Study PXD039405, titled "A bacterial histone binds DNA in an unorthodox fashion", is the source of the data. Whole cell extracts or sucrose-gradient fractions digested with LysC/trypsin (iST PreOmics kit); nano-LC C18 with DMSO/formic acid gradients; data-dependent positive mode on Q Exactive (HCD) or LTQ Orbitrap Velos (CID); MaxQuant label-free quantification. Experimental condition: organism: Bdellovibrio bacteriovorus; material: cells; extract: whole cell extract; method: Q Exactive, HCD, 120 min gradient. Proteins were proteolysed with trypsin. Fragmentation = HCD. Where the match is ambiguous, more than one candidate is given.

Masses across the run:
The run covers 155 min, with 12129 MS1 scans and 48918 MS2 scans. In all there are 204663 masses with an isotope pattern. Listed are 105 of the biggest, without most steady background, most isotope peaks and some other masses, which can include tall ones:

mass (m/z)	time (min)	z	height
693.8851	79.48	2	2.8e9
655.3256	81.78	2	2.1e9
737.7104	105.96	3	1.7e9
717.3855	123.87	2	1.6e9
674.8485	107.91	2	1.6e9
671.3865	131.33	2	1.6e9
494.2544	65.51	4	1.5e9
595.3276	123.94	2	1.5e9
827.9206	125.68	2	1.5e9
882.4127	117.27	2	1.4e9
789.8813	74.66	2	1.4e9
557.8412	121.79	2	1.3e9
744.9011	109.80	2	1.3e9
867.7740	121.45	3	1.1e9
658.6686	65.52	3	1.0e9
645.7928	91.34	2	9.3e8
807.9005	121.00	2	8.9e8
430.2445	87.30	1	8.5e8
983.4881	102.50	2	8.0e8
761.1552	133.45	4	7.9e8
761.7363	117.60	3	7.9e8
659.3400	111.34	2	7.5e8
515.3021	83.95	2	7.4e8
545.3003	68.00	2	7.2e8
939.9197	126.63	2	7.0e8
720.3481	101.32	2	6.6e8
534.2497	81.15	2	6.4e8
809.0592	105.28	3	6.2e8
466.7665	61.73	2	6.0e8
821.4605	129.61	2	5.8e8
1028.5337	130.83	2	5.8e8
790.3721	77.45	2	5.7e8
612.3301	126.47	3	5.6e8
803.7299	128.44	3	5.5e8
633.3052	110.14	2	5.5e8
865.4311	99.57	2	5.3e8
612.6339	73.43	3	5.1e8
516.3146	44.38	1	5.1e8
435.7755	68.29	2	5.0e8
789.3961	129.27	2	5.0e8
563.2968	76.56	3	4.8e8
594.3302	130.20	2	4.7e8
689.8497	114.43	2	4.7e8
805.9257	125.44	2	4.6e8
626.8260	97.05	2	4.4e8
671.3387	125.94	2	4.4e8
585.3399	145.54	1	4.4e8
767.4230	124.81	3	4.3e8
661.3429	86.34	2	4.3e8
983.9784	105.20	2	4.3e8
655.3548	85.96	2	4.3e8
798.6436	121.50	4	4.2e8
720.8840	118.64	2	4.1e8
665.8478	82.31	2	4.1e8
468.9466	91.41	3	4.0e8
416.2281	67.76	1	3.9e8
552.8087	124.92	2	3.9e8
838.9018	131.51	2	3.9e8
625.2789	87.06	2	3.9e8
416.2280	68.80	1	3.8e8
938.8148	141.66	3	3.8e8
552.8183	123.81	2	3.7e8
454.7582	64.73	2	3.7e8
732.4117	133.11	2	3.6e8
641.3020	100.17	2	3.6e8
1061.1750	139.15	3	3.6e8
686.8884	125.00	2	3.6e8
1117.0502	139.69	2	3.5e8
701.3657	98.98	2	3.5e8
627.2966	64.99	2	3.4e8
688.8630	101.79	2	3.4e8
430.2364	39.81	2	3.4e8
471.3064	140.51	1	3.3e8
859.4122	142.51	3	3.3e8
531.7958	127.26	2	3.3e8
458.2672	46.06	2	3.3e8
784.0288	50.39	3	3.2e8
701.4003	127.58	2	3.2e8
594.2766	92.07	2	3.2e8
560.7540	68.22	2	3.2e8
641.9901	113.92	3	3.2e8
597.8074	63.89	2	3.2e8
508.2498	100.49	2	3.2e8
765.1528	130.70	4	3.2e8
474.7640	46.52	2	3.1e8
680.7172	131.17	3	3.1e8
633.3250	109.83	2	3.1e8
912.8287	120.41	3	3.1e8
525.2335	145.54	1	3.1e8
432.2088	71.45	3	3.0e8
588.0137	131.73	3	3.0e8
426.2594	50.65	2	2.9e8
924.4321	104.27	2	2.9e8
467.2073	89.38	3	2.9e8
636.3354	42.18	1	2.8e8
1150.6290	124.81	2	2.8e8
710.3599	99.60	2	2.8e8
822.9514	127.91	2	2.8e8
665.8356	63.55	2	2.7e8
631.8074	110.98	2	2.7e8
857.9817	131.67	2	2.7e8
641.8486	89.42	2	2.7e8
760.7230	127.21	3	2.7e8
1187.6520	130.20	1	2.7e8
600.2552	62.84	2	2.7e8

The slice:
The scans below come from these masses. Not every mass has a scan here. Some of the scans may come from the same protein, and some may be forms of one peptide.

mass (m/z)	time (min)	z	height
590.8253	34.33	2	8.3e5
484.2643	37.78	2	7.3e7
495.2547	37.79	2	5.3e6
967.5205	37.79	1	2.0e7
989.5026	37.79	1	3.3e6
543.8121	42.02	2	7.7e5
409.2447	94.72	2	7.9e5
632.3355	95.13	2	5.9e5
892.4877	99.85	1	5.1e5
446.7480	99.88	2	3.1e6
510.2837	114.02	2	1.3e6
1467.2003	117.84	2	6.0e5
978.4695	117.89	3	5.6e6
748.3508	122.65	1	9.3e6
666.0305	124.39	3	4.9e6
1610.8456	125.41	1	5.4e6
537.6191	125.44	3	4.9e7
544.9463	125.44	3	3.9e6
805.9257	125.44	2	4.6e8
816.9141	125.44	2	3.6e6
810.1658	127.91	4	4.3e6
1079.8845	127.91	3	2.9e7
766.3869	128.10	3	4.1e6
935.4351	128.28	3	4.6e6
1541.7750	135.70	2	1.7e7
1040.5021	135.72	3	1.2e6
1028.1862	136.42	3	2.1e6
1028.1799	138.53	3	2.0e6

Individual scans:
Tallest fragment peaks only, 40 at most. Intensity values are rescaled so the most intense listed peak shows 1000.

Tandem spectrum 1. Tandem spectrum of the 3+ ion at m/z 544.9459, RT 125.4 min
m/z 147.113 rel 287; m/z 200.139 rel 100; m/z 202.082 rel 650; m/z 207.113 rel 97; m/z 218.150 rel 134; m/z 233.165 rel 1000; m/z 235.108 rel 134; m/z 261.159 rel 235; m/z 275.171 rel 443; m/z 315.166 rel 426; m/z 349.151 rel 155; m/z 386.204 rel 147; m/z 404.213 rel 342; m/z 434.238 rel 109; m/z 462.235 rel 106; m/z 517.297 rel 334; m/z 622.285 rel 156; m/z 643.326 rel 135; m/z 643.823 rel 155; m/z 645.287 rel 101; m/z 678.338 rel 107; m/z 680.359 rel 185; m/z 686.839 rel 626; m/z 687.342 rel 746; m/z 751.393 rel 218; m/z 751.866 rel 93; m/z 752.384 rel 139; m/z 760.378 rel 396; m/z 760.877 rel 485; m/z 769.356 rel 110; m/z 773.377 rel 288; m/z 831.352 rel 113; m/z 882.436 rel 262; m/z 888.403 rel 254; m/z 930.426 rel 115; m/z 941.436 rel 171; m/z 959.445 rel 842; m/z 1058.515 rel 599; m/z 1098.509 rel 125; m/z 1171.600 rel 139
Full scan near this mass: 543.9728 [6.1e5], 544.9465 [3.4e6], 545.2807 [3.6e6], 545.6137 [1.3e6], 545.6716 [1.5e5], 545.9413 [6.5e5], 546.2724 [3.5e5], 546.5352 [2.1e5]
Call: LFSNLVADAYLEGAK plus a sodium ion in place of a proton (+21.982 Da), site not determined, probability 0.90
From: Small ribosomal subunit protein uS2 (rpsB, Q6MGY6)
Fragment annotation: 147.113 y1, 200.139 y2-18, 202.082 internal SN, 207.113 internal FS-28, 218.150 y2, 233.165 a2, 235.108 internal FS, 261.159 b2, 275.171 y3, 315.166 internal SNL, 349.151 internal FSN, 386.204 y4-18, 404.213 y4, 434.238 a4, 462.235 b4, 517.297 y5, 643.326 y12^2, 643.823 y12^2 isotope, 680.359 y6, 686.839 y13^2, 687.342 y13^2 isotope, 751.393 y7, 751.866 y14-17^2, 760.378 y14^2, 760.877 y14^2 isotope, 882.436 b8, 888.403 y8, 941.436 y9-18, 959.445 y9, 1058.515 y10, 1098.509 b10-18, 1171.600 y11

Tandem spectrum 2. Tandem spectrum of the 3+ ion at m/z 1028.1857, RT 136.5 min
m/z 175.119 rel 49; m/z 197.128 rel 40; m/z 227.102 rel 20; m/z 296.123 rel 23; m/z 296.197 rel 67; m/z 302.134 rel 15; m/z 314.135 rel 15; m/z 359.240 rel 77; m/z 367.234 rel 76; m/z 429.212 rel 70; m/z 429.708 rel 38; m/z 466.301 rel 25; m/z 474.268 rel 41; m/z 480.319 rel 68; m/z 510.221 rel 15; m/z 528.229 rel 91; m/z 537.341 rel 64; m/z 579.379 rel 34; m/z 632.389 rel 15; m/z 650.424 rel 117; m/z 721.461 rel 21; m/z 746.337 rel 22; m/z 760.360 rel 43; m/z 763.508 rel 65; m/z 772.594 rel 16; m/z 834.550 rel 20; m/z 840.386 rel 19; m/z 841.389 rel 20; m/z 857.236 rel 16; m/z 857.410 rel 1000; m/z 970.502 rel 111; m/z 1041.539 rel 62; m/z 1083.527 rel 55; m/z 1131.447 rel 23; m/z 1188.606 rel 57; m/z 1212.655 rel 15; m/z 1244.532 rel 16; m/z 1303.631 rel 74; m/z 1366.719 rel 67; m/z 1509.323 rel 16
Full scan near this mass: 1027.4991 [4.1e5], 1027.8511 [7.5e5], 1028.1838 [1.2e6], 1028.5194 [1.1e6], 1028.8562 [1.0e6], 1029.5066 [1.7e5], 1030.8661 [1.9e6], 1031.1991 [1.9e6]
Call: LGIPVVAIADTNSDPESVDFAIPGNDDAIR via the M+1 peak, probability 0.99
From: Small ribosomal subunit protein uS2 (rpsB, Q6MGY6)
Fragment annotation: 175.119 y1, 197.128 internal PV, 227.102 internal PE, 296.123 internal PES-18, 296.197 internal PVV, 302.134 internal SVD, 314.135 internal PES, 359.240 y3, 367.234 internal GIPV, 429.212 y8^2, 474.268 y4, 480.319 b5, 528.229 internal PESVD, 579.379 b6, 650.424 b7, 760.360 y7, 763.508 b8, 834.550 b9, 840.386 y8-17, 841.389 y8-17 isotope, 857.410 y8, 970.502 y9, 1041.539 y10, 1188.606 y11, 1303.631 y12, 1366.719 b14

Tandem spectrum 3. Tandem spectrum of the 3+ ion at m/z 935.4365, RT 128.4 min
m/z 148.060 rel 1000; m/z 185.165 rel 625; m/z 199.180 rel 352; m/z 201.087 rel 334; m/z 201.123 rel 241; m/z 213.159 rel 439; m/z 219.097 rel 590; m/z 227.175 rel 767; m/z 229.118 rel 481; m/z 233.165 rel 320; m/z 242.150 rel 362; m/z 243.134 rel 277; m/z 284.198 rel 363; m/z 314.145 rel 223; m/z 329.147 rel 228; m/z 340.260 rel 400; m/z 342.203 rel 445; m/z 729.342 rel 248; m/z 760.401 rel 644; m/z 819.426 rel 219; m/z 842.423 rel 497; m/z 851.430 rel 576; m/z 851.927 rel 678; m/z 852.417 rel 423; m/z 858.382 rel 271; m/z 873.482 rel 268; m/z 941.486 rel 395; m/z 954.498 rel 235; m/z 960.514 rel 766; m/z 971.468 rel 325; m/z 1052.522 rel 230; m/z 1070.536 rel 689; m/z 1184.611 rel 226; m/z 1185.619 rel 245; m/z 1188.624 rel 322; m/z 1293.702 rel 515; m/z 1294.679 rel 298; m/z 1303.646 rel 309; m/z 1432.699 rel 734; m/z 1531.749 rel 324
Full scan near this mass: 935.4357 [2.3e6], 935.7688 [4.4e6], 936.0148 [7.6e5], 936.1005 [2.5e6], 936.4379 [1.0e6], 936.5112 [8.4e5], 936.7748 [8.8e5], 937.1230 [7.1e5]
Call: LVAAGTAEEVEIQAELEQGQSTDESAE, probability 0.90
From: Small ribosomal subunit protein uS2 (rpsB, Q6MGY6)
Fragment annotation: 148.060 y1, 185.165 a2, 201.087 y2-18, 213.159 b2, 219.097 y2, 242.150 internal VAA, 284.198 b3, 314.145 internal QGQ, 329.147 internal QAE, 342.203 internal VEI, 842.423 b9, 941.486 b10, 1052.522 b11-18, 1070.536 b11

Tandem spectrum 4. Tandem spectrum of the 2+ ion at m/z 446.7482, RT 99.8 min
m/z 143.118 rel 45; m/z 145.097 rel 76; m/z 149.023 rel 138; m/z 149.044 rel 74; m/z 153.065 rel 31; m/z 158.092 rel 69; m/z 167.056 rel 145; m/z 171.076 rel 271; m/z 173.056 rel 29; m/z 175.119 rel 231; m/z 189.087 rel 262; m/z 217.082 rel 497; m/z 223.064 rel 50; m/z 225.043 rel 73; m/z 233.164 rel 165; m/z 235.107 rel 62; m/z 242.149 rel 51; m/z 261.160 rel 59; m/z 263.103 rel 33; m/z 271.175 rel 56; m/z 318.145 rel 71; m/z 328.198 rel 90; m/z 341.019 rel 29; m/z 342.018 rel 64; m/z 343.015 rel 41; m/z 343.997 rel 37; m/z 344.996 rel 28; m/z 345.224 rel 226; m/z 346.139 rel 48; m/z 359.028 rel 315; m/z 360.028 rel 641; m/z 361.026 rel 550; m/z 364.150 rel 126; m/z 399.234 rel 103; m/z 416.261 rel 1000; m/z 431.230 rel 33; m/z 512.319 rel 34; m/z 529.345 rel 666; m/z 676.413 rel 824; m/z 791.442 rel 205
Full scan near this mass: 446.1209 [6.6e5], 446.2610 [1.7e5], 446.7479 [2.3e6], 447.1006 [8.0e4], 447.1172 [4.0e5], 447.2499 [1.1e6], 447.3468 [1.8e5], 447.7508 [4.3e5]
Call: TDFLAGIR, probability 0.99
From: Small ribosomal subunit protein uS2 (rpsB, Q6MGY6)
Fragment annotation: 158.092 y1-17, 175.119 y1, 189.087 a2, 217.082 b2, 233.164 internal FL-28, 235.107 internal DF-28, 242.149 internal LAG, 261.160 internal FL, 263.103 internal DF, 271.175 y2-17, 328.198 y3-17, 345.224 y3, 346.139 b3-18, 364.150 b3, 399.234 y4-17, 416.261 y4, 512.319 y5-17, 529.345 y5, 676.413 y6, 791.442 y7

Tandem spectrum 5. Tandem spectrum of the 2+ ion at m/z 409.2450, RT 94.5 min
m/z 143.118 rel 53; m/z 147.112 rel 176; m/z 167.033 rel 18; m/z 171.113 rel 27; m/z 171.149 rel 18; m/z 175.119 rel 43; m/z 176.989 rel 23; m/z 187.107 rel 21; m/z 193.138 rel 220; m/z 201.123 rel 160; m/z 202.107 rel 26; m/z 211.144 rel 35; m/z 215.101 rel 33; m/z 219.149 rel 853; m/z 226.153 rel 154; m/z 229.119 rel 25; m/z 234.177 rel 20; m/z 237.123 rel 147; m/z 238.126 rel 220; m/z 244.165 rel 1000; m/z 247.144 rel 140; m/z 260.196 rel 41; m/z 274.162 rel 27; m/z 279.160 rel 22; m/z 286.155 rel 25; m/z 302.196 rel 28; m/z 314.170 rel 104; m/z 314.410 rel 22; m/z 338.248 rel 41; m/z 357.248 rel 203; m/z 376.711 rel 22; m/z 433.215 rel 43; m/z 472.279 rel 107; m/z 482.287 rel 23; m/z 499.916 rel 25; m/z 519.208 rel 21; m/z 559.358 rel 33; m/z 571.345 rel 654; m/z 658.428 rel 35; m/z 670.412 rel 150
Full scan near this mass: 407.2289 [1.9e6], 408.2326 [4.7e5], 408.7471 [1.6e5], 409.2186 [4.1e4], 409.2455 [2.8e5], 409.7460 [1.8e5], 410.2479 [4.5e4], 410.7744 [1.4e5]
Call: FVVDLPK, probability 0.99
From: Small ribosomal subunit protein uS2 (rpsB, Q6MGY6)
Fragment annotation: 147.112 y1, 187.107 internal VD-28, 201.123 internal DL-28, 211.144 internal LP, 215.101 internal VD, 219.149 a2, 226.153 y2-18, 229.119 internal DL, 244.165 y2, 247.144 b2, 314.170 internal VVD, 357.248 y3, 472.279 y4, 571.345 y5, 670.412 y6

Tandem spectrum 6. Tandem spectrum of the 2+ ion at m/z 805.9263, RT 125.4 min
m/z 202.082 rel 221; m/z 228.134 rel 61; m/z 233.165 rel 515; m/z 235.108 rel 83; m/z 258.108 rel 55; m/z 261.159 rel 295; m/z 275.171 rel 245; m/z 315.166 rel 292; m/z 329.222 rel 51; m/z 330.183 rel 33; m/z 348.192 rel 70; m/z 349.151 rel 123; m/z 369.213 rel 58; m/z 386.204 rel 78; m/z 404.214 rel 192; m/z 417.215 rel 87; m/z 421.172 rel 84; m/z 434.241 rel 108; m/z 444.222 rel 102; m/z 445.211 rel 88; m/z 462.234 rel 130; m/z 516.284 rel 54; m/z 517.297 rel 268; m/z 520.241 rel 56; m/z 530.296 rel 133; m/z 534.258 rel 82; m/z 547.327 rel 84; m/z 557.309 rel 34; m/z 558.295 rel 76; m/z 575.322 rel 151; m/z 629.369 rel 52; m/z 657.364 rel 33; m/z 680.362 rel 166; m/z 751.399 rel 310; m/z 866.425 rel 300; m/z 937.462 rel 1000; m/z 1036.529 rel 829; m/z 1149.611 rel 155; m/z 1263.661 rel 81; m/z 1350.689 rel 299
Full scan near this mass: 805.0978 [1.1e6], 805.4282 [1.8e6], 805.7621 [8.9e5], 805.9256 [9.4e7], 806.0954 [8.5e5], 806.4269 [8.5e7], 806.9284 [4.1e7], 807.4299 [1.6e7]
Relative to scan 1, the neutral mass is about 21.98 Da lighter. Shared peaks include scan 1's b2, b4, y3, y4, y5, y6 and y7. Shifted by that mass: scan 1's y8 to 866.425, y9 to 937.462, y10 to 1036.529, y11 to 1149.611.
Call: LFSNLVADAYLEGAK, probability 0.99
From: Small ribosomal subunit protein uS2 (rpsB, Q6MGY6)
Fragment annotation: 202.082 internal SN, 228.134 internal NL, 233.165 a2, 235.108 internal FS, 258.108 internal ADA, 261.159 b2, 275.171 y3, 315.166 internal SNL, 330.183 b3-18, 348.192 b3, 349.151 internal FSN, 386.204 y4-18, 404.214 y4, 421.172 internal ADAY, 434.241 a4, 444.222 b4-18, 445.211 b4-17, 462.234 b4, 517.297 y5, 547.327 a5, 557.309 b5-18, 558.295 b5-17, 575.322 b5, 657.364 b6-17, 680.362 y6, 751.399 y7, 866.425 y8, 937.462 y9, 1036.529 y10, 1149.611 y11, 1263.661 y12, 1350.689 y13

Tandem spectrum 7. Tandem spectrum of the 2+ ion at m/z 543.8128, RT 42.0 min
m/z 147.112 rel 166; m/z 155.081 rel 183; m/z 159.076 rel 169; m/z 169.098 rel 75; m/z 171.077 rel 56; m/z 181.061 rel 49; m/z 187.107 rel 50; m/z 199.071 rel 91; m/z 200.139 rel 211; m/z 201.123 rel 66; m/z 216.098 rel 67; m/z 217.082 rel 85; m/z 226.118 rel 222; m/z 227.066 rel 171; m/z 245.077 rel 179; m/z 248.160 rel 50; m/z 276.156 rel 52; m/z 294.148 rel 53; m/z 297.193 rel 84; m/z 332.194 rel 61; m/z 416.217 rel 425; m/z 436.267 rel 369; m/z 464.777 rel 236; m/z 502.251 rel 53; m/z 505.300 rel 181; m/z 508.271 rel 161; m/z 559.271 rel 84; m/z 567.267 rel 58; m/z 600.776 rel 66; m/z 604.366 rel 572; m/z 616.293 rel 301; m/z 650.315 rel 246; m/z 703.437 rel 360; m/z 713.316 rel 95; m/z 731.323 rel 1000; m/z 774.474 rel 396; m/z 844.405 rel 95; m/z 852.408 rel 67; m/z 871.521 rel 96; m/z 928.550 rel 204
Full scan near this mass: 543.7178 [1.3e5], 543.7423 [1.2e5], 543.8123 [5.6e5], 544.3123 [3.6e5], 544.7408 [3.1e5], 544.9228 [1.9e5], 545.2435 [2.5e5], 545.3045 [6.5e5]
Call: SAGPAVVK(+58.01)ATK, probability 0.75
From: Small ribosomal subunit protein uS2 (rpsB, Q6MGY6), if the peptide is right
Fragment annotation: 147.112 y1, 159.076 b2, 216.098 b3, 226.118 internal AGP, 248.160 y2, 436.267 y8^2, 464.777 y9^2, 505.300 y4, 604.366 y5, 703.437 y6, 774.474 y7, 871.521 y8, 928.550 y9

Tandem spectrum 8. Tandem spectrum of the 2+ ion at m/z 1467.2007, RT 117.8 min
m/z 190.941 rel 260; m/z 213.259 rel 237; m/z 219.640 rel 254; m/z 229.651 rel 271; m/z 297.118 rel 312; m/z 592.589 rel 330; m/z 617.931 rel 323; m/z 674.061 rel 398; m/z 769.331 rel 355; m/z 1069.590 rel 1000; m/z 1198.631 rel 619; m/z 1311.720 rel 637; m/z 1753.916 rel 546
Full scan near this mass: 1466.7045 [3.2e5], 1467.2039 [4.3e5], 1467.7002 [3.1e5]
Call: KLVAAGTAEEVEIQAELEQGQSTDESAE via the M+1 peak, probability 0.60
From: Small ribosomal subunit protein uS2 (rpsB, Q6MGY6), if the peptide is right
Fragment annotation: 1069.590 b11, 1198.631 b12, 1311.720 b13

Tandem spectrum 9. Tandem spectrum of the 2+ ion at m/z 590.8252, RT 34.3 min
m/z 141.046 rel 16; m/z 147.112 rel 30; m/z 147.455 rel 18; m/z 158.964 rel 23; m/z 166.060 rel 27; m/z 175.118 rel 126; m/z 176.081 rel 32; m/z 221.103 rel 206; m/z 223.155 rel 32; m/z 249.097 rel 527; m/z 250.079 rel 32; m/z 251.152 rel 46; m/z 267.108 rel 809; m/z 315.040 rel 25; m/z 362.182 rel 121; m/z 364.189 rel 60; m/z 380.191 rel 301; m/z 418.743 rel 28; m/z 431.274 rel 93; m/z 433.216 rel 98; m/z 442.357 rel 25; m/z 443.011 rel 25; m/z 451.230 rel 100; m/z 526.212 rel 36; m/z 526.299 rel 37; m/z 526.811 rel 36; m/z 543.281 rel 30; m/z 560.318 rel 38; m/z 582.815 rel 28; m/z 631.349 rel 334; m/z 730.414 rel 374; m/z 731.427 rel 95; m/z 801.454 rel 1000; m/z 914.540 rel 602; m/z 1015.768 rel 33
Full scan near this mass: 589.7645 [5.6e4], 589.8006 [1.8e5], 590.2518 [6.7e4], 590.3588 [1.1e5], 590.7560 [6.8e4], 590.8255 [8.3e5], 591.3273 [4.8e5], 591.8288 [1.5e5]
Call: EHIAVAEAK(+57.02)R, probability 0.75
From: Small ribosomal subunit protein uS2 (rpsB, Q6MGY6), if the peptide is right
Fragment annotation: 175.118 y1, 223.155 internal HI-28, 249.097 b2-18, 251.152 internal HI, 267.108 b2, 362.182 b3-18, 380.191 b3, 431.274 y3, 433.216 b4-18, 451.230 b4, 526.299 y9^2, 543.281 y4-17, 560.318 y4, 631.349 y5, 730.414 y6, 801.454 y7, 914.540 y8

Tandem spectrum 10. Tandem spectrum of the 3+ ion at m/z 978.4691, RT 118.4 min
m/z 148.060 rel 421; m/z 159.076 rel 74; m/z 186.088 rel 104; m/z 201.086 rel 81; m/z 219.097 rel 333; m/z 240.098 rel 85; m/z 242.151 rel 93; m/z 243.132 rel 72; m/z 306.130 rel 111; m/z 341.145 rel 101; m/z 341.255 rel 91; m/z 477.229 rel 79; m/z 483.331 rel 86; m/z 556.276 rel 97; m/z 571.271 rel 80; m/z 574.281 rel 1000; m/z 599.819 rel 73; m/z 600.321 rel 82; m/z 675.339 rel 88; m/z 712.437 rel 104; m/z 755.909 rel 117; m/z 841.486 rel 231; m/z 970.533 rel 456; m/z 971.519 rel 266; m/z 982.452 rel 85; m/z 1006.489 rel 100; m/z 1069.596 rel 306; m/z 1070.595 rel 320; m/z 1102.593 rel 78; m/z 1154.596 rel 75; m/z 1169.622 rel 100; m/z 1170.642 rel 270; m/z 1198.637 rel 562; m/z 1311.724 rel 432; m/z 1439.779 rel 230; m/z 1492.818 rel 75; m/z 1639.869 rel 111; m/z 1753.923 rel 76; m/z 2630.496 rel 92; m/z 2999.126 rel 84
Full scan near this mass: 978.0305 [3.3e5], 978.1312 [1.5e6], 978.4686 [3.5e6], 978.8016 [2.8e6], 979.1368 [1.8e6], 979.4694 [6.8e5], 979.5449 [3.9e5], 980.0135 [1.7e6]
Call: KLVAAGTAEEVEIQAELEQGQSTDESAE via the M+1 peak, probability 0.98
From: Small ribosomal subunit protein uS2 (rpsB, Q6MGY6)
Fragment annotation: 148.060 y1, 159.076 internal GT, 186.088 internal QG, 201.086 y2-18, 219.097 y2, 242.151 internal IQ, 306.130 y3, 341.255 b3, 483.331 b5, 599.819 b12^2, 600.321 b12^2 isotope, 712.437 b8, 755.909 b15^2, 841.486 b9, 970.533 b10, 1069.596 b11, 1070.595 b11 isotope, 1170.642 a12, 1198.637 b12, 1311.724 b13, 1439.779 b14, 1492.818 b15-18, 1639.869 b16

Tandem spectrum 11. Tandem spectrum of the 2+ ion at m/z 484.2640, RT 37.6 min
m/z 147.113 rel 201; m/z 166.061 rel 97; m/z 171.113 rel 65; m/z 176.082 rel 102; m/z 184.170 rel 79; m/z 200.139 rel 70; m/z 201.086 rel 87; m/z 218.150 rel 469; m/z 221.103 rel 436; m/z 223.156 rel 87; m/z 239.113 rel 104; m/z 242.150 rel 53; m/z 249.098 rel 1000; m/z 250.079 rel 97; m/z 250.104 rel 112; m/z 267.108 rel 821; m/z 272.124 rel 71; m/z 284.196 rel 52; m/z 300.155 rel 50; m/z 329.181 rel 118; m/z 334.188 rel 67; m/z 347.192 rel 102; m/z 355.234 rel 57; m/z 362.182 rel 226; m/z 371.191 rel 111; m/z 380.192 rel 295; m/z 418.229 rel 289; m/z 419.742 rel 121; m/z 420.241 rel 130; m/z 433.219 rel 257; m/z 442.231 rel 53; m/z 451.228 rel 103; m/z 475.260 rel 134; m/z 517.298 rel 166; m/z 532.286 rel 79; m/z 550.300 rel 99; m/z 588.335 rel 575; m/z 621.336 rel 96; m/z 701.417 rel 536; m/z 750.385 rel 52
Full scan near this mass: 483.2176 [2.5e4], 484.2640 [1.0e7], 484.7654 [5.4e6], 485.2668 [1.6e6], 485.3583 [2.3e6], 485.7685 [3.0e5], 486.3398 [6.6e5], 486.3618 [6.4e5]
Call: EHIAVAEAK, probability 0.99
From: Small ribosomal subunit protein uS2 (rpsB, Q6MGY6)
Fragment annotation: 147.113 y1, 171.113 internal AV, 200.139 y2-18, 201.086 internal AE, 218.150 y2, 239.113 a2, 242.150 internal AVA, 249.098 b2-18, 267.108 b2, 272.124 internal AEA, 284.196 internal IAV, 300.155 internal VAE, 329.181 y3-18, 347.192 y3, 355.234 internal IAVA, 362.182 b3-18, 371.191 internal AVAE, 380.192 b3, 418.229 y4, 419.742 y8^2, 420.241 y8^2 isotope, 433.219 b4-18, 451.228 b4, 475.260 precursor-18^2, 517.298 y5, 532.286 b5-18, 550.300 b5, 588.335 y6, 621.336 b6, 701.417 y7, 750.385 b7

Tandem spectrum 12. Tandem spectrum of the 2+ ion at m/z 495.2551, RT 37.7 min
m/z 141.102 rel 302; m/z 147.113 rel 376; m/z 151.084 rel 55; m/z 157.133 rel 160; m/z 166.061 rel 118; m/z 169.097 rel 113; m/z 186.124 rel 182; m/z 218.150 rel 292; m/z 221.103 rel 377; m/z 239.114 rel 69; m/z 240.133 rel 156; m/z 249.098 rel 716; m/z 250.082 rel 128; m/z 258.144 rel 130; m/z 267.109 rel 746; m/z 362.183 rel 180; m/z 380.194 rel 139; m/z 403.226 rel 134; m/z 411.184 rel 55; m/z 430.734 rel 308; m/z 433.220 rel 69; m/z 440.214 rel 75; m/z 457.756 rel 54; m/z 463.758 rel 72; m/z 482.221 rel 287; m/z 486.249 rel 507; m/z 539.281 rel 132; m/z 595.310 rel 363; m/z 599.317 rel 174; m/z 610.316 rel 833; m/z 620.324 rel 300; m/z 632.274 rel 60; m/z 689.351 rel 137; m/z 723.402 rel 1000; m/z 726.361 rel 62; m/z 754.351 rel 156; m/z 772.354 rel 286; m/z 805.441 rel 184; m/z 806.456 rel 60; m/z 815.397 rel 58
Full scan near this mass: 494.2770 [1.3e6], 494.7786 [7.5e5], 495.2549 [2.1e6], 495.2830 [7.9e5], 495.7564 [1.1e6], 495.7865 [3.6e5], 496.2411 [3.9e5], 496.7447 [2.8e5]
Compared with scan 11, the neutral mass is about 21.98 Da heavier. Shared peaks include scan 11's b2, b3, y1 and y2. Shifted by that mass: scan 11's b7 to 772.354, y4 to 440.214, y5 to 539.281, y6 to 610.316, y7 to 723.402.
Call: EHIAVAEAK, carrying a sodium ion in place of a proton (+21.982 Da) at an undetermined site, probability 0.90
From: Small ribosomal subunit protein uS2 (rpsB, Q6MGY6)
Fragment annotation: 147.113 y1, 218.150 y2, 239.114 a2, 249.098 b2-18, 267.109 b2, 362.183 b3-18, 380.194 b3, 430.734 y8^2, 433.220 b4-18, 440.214 y4, 486.249 precursor-18^2, 539.281 y5, 610.316 y6, 723.402 y7, 754.351 b7-18, 772.354 b7

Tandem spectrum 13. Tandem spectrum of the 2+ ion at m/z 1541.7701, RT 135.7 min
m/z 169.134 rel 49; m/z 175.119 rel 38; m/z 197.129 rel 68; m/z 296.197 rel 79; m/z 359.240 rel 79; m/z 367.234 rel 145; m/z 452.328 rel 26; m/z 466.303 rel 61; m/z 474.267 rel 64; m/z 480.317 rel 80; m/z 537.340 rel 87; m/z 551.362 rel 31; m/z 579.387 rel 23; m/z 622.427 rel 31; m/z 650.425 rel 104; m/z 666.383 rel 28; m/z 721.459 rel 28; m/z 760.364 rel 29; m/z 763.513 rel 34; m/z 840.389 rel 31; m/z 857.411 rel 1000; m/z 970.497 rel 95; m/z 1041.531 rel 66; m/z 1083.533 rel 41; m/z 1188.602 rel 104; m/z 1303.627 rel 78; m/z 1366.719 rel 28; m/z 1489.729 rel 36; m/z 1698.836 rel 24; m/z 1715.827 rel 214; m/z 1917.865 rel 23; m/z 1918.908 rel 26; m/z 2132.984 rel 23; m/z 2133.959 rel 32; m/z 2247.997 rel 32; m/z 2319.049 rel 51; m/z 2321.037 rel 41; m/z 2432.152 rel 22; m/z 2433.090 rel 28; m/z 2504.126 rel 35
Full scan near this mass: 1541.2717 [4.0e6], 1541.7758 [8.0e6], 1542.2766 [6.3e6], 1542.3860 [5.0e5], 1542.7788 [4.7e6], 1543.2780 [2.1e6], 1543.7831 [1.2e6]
Call: LGIPVVAIADTNSDPESVDFAIPGNDDAIR via the M+1 peak, probability 0.99
From: Small ribosomal subunit protein uS2 (rpsB, Q6MGY6)
Fragment annotation: 169.134 internal PV-28, 175.119 y1, 197.129 internal PV, 296.197 internal PVV, 359.240 y3, 367.234 internal GIPV, 474.267 y4, 480.317 b5, 579.387 b6, 622.427 a7, 650.425 b7, 760.364 y7, 763.513 b8, 840.389 y8-17, 857.411 y8, 970.497 y9, 1041.531 y10, 1188.602 y11, 1303.627 y12, 1366.719 b14, 1489.729 y14, 1715.827 y16, 2132.984 y20, 2247.997 y21, 2319.049 y22

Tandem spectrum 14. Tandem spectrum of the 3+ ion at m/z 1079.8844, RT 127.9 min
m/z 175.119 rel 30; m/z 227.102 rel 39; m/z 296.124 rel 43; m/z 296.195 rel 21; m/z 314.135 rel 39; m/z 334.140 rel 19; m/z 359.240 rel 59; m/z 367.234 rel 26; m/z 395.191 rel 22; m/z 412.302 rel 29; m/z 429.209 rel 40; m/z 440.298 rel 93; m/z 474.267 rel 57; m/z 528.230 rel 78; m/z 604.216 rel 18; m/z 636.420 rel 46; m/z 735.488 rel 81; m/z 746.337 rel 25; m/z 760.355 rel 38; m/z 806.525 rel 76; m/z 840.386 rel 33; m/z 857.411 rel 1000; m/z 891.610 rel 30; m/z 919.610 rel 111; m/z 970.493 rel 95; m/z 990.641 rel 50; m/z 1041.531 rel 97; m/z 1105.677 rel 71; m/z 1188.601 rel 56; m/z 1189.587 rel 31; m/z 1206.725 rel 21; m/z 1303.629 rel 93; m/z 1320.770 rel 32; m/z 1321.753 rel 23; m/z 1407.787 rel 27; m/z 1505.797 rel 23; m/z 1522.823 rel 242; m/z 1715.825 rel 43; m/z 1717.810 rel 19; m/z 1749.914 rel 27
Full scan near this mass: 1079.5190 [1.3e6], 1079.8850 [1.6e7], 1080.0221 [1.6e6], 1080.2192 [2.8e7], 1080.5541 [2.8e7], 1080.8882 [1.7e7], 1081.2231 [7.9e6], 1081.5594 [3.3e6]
Call: RLGIPVVAIADTNSDPESVDFAIPGNDDAIR, probability 0.99
From: Small ribosomal subunit protein uS2 (rpsB, Q6MGY6)
Fragment annotation: 175.119 y1, 227.102 internal PE, 296.124 internal PES-18, 296.195 internal PVV, 314.135 internal PES, 334.140 internal DFA, 359.240 y3, 367.234 internal GIPV, 412.302 a4, 429.209 y8^2, 440.298 b4, 474.267 y4, 528.230 internal PESVD, 636.420 b6, 735.488 b7, 760.355 y7, 806.525 b8, 840.386 y8-17, 857.411 y8, 891.610 a9, 919.610 b9, 970.493 y9, 990.641 b10, 1041.531 y10, 1105.677 b11, 1188.601 y11, 1206.725 b12, 1303.629 y12, 1320.770 b13, 1407.787 b14, 1505.797 b15-17, 1522.823 b15, 1715.825 y16

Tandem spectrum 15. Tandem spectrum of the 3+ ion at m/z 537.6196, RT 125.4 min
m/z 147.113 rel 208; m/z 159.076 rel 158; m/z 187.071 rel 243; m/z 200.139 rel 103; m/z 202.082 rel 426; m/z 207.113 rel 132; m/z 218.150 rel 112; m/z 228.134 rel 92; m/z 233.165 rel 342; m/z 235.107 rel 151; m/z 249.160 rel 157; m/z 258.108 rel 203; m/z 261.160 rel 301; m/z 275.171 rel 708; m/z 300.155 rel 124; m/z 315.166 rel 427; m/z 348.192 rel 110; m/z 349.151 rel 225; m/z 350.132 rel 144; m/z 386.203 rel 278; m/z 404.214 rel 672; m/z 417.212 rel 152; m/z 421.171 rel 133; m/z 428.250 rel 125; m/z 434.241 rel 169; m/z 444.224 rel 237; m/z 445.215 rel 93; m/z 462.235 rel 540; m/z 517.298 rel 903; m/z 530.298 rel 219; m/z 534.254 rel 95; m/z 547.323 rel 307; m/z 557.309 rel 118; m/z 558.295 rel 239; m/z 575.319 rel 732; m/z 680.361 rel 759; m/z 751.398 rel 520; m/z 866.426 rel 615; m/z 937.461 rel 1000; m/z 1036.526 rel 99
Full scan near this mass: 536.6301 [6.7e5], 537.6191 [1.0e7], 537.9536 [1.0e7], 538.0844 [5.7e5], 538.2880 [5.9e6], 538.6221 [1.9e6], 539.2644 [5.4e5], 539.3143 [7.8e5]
Same neutral mass as scan 6, in a different charge state and at about the same time. Shared peaks include that scan's y3, y4, y5, y6, y7, y8, y9 and y10.
Call: LFSNLVADAYLEGAK, probability 0.99
From: Small ribosomal subunit protein uS2 (rpsB, Q6MGY6)
Fragment annotation: 147.113 y1, 159.076 internal AD-28, 187.071 internal AD, 200.139 y2-18, 202.082 internal SN, 207.113 internal FS-28, 218.150 y2, 228.134 internal NL, 233.165 a2, 235.107 internal FS, 258.108 internal ADA, 261.160 b2, 275.171 y3, 300.155 internal LEG, 315.166 internal SNL, 348.192 b3, 349.151 internal FSN, 350.132 internal DAY, 386.203 y4-18, 404.214 y4, 421.171 internal ADAY, 434.241 a4, 444.224 b4-18, 462.235 b4, 517.298 y5, 547.323 a5, 557.309 b5-18, 558.295 b5-17, 575.319 b5, 680.361 y6, 751.398 y7, 866.426 y8, 937.461 y9, 1036.526 y10

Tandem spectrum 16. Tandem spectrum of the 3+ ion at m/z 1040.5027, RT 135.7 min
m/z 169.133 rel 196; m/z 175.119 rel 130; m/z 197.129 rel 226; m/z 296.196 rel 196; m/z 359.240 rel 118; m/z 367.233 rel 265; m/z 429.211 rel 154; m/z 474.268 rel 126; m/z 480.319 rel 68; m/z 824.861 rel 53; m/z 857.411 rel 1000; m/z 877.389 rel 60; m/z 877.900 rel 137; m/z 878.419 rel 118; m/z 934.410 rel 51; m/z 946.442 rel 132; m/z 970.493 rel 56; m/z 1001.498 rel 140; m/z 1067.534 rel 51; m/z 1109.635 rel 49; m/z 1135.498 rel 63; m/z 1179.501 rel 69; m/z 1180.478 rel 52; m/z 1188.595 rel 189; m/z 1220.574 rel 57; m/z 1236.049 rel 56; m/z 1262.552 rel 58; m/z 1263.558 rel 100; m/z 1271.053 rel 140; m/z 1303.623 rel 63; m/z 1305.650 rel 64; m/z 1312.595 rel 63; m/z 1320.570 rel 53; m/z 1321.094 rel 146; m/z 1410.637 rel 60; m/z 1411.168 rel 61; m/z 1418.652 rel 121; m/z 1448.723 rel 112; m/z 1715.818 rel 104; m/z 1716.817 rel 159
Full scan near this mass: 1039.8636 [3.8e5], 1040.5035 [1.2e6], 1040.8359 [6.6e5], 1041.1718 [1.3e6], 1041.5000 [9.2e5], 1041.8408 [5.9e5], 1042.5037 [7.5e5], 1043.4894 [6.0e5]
Call: LGIPVVAIADTNSDPESVDFAIPGNDDAIR plus a potassium ion in place of a proton (+37.956 Da), site not determined, probability 0.40
From: Small ribosomal subunit protein uS2 (rpsB, Q6MGY6), if the peptide is right
Fragment annotation: 169.133 internal PV-28, 175.119 y1, 197.129 internal PV, 296.196 internal PVV, 359.240 y3, 367.233 internal GIPV, 429.211 y8^2, 474.268 y4, 480.319 b5, 857.411 y8, 970.493 y9, 1188.595 y11, 1262.552 y24-17^2, 1271.053 y24^2, 1303.623 y12, 1418.652 y27^2, 1715.818 y16, 1716.817 y16 isotope

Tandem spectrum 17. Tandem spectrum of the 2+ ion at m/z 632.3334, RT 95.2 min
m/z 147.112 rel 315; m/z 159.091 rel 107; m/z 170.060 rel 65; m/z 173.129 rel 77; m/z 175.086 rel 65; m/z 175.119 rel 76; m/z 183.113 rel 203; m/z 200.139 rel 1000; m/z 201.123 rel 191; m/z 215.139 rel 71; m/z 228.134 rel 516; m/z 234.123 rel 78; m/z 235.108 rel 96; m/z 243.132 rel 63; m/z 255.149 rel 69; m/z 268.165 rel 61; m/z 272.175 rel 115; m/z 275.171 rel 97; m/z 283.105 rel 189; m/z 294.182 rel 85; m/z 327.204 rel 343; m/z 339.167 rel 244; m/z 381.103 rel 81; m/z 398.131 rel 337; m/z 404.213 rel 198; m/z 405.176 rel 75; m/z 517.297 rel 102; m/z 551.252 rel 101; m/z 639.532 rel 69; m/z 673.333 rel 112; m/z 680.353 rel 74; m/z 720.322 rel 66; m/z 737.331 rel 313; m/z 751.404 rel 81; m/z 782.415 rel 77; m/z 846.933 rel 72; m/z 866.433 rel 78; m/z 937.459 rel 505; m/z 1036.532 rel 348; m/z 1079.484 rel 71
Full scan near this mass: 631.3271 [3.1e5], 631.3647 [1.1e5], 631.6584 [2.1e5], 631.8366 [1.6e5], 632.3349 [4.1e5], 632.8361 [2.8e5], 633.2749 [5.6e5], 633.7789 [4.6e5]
Compared with scan 15, this peptide measures about 347.18 Da lighter. The peaks in common include scan 15's y3, y4, y5, y6, y7, y8, y9 and y10. Shifted by that mass: scan 15's b5 to 228.134 (b2 here).
Call: NLVADAYLEGAK, probability 0.99
From: Small ribosomal subunit protein uS2 (rpsB, Q6MGY6)
Fragment annotation: 147.112 y1, 200.139 a2, 201.123 y2-17, 215.139 internal LE-28, 228.134 b2, 235.108 internal AY, 243.132 internal LE, 275.171 y3, 327.204 b3, 404.213 y4, 517.297 y5, 680.353 y6, 751.404 y7, 866.433 y8, 937.459 y9, 1036.532 y10

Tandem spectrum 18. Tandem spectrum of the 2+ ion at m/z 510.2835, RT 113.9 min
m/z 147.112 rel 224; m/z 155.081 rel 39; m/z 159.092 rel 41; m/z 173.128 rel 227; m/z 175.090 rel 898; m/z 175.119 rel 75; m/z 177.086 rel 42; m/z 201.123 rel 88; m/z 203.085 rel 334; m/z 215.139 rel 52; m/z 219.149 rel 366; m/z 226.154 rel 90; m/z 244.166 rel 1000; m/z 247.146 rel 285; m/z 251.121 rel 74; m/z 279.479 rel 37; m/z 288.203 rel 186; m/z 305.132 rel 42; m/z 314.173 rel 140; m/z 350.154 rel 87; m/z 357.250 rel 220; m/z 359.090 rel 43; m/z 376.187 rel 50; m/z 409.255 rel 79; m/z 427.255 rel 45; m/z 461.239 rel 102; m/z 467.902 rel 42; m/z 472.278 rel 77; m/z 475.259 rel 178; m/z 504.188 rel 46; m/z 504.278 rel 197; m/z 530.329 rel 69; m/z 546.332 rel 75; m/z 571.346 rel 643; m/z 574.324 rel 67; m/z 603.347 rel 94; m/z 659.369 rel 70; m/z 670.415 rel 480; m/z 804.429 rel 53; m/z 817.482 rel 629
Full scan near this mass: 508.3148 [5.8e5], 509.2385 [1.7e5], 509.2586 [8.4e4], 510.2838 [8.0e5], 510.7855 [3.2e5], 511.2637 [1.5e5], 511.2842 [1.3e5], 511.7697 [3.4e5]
Compared with scan 5, the neutral mass is about 202.08 Da heavier. Recurring here: that scan's y1, y2, y3, y4, y5 and y6.
Call: AMFVVDLPK, probability 0.99
From: Small ribosomal subunit protein uS2 (rpsB, Q6MGY6)
Fragment annotation: 147.112 y1, 175.090 a2, 203.085 b2, 219.149 internal FV-28, 226.154 y2-18, 244.166 y2, 247.146 internal FV, 314.173 internal VVD, 350.154 b3, 357.250 y3, 427.255 internal VVDL, 461.239 internal FVVD, 472.278 y4, 571.346 y5, 670.415 y6, 817.482 y7

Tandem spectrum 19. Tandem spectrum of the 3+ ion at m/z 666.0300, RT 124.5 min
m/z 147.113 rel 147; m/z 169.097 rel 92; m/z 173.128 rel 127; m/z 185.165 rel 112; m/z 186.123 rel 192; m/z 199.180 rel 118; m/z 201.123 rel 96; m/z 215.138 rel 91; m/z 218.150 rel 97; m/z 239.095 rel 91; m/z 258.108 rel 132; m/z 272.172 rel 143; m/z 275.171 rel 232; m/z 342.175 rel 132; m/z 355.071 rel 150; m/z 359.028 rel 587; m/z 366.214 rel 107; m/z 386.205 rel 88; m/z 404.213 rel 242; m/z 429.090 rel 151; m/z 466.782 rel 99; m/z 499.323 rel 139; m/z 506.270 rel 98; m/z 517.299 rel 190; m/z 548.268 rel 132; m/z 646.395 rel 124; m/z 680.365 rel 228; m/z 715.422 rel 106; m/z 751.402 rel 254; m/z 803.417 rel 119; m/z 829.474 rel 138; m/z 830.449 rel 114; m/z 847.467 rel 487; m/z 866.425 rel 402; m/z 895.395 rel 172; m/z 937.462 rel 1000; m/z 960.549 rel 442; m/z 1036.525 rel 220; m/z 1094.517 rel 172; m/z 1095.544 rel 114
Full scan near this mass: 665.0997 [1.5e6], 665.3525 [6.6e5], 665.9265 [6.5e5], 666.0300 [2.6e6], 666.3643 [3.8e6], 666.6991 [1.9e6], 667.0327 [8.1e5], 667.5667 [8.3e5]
Relative to scan 6, the neutral mass is about 385.23 Da heavier. The peaks in common include that scan's y3, y4, y5, y6, y7, y8, y9 and y10. Moved by the same mass: scan 6's b2 to 646.395 (b5 here), b4 to 847.467 (b7 here), b5 to 960.549 (b8 here).
Call: SIK(+57.02)LFSNLVADAYLEGAK, probability 0.75
From: Small ribosomal subunit protein uS2 (rpsB, Q6MGY6), if the peptide is right
Fragment annotation: 147.113 y1, 173.128 a2, 201.123 b2, 218.150 y2, 258.108 internal ADA, 275.171 y3, 386.205 y4-18, 404.213 y4, 499.323 b4, 517.299 y5, 646.395 b5, 680.365 y6, 751.402 y7, 847.467 b7, 866.425 y8, 937.462 y9, 960.549 b8, 1036.525 y10

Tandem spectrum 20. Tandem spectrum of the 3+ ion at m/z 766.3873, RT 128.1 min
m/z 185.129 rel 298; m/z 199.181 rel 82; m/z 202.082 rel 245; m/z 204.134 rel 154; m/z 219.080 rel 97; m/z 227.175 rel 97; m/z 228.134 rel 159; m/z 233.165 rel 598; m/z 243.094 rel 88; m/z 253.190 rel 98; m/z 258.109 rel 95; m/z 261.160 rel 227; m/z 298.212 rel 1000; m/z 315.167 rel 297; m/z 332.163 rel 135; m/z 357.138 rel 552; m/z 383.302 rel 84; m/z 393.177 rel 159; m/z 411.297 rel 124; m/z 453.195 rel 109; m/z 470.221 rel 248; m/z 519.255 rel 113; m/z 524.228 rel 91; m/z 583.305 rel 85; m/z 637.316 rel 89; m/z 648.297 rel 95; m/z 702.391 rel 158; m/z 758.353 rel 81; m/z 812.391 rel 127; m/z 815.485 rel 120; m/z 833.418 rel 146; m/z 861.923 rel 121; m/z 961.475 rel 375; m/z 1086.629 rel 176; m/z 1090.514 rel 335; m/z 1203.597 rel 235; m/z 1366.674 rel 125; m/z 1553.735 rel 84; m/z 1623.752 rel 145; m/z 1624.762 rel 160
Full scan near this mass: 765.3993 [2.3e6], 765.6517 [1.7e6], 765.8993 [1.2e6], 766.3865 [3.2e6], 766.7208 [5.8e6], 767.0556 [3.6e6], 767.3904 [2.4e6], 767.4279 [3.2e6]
Relative to scan 6, the neutral mass is about 686.30 Da heavier. Recurring here: scan 6's b2. Shifted by that mass: that scan's y3 to 961.475 (y8 here), y4 to 1090.514 (y9 here), y5 to 1203.597 (y10 here), y6 to 1366.674 (y11 here), y9 to 1623.752 (y14 here).
Call: LFSNLVADAYLEGAK(+57.02)EWEGK, probability 0.90
From: Small ribosomal subunit protein uS2 (rpsB, Q6MGY6)
Fragment annotation: 204.134 y2, 233.165 a2, 258.109 internal ADA, 261.160 b2, 315.167 y3-18, 519.255 y4, 648.297 y5, 812.391 y14^2, 833.418 y6, 861.923 y15^2, 961.475 y8, 1090.514 y9, 1203.597 y10, 1366.674 y11, 1623.752 y14, 1624.762 y14 isotope

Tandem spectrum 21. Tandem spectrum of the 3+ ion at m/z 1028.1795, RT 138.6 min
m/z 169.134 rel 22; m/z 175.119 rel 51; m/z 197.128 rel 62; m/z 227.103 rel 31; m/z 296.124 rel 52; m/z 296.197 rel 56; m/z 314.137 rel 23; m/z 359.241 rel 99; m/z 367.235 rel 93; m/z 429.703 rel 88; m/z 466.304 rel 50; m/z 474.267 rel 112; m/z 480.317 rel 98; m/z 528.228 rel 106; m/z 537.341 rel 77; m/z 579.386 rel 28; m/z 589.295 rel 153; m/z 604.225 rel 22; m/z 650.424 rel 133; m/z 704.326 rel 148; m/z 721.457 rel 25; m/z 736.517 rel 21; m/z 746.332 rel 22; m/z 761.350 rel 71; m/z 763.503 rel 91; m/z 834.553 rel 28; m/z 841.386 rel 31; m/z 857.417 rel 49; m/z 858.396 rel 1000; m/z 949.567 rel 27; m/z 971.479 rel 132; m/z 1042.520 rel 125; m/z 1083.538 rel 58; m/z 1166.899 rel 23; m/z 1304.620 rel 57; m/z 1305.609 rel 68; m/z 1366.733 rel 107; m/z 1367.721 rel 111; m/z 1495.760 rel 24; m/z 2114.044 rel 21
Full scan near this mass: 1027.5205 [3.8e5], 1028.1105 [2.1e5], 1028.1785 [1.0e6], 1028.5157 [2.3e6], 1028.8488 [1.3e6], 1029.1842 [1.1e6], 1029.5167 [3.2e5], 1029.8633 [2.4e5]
Compared with scan 14, the neutral mass is about 155.11 Da lighter. Shared peaks include scan 14's y1, y3 and y4.
Call: LGIPVVAIADTNSDPESVDFAIPGN(+0.98)DDAIR, probability 0.98
From: Small ribosomal subunit protein uS2 (rpsB, Q6MGY6)
Fragment annotation: 169.134 internal PV-28, 175.119 y1, 197.128 internal PV, 227.103 internal PE, 296.124 internal PES-18, 296.197 internal PVV, 314.137 internal PES, 359.241 y3, 367.235 internal GIPV, 429.703 y8^2, 474.267 y4, 480.317 b5, 528.228 internal PESVD, 579.386 b6, 589.295 y5, 650.424 b7, 704.326 y6, 761.350 y7, 763.503 b8, 834.553 b9, 858.396 y8, 949.567 b10, 971.479 y9, 1042.520 y10, 1304.620 y12, 1366.733 b14

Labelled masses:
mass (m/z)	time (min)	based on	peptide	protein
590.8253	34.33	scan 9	EHIAVAEAK(+57.02)R (uncertain)	rpsB, if the peptide is right
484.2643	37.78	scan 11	EHIAVAEAK	rpsB
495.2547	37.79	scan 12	EHIAVAEAK, carrying a sodium ion in place of a proton (+21.982 Da) at an undetermined site	rpsB
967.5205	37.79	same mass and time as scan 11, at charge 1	EHIAVAEAK	rpsB
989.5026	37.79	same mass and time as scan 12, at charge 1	EHIAVAEAK plus a sodium ion in place of a proton (+21.982 Da), site not determined	rpsB
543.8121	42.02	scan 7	SAGPAVVK(+58.01)ATK (uncertain)	rpsB, if the peptide is right
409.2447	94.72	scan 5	FVVDLPK	rpsB
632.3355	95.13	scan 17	NLVADAYLEGAK	rpsB
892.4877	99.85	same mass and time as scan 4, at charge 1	TDFLAGIR	rpsB
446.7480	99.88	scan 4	TDFLAGIR	rpsB
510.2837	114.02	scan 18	AMFVVDLPK	rpsB
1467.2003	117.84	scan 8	KLVAAGTAEEVEIQAELEQGQSTDESAE via the M+1 peak (uncertain)	rpsB, if the peptide is right
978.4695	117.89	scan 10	KLVAAGTAEEVEIQAELEQGQSTDESAE via the M+1 peak	rpsB
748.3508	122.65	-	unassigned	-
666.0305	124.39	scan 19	SIK(+57.02)LFSNLVADAYLEGAK (uncertain)	rpsB, if the peptide is right
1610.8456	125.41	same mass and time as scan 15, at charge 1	LFSNLVADAYLEGAK	rpsB
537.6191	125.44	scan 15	LFSNLVADAYLEGAK	rpsB
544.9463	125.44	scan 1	LFSNLVADAYLEGAK with a sodium ion in place of a proton (+21.982 Da); the site is not settled	rpsB
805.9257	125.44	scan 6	LFSNLVADAYLEGAK	rpsB
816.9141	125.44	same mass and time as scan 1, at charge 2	LFSNLVADAYLEGAK + a sodium ion in place of a proton (+21.982 Da) (site open)	rpsB
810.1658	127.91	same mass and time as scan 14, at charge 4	RLGIPVVAIADTNSDPESVDFAIPGNDDAIR	rpsB
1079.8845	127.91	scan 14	RLGIPVVAIADTNSDPESVDFAIPGNDDAIR	rpsB
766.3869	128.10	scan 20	LFSNLVADAYLEGAK(+57.02)EWEGK	rpsB
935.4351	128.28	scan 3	LVAAGTAEEVEIQAELEQGQSTDESAE	rpsB
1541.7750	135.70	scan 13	LGIPVVAIADTNSDPESVDFAIPGNDDAIR via the M+1 peak	rpsB
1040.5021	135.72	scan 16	LGIPVVAIADTNSDPESVDFAIPGNDDAIR, carrying a potassium ion in place of a proton (+37.956 Da) at an undetermined site (only a guess)	rpsB, if the peptide is right
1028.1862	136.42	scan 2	LGIPVVAIADTNSDPESVDFAIPGNDDAIR via the M+1 peak	rpsB
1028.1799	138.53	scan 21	LGIPVVAIADTNSDPESVDFAIPGN(+0.98)DDAIR	rpsB

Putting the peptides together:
- Scans 1, 2, 3, 4, 5, 6, 10, 11, 12, 13, 14, 15, 17, 18, 20 and 21: 11 peptides of Small ribosomal subunit protein uS2 (rpsB, Q6MGY6). These scans cover residues 145-152, 160-208, 212-231 and 286-313 of its 313 residues. Scans 7, 8, 9, 16 and 19 may belong here too.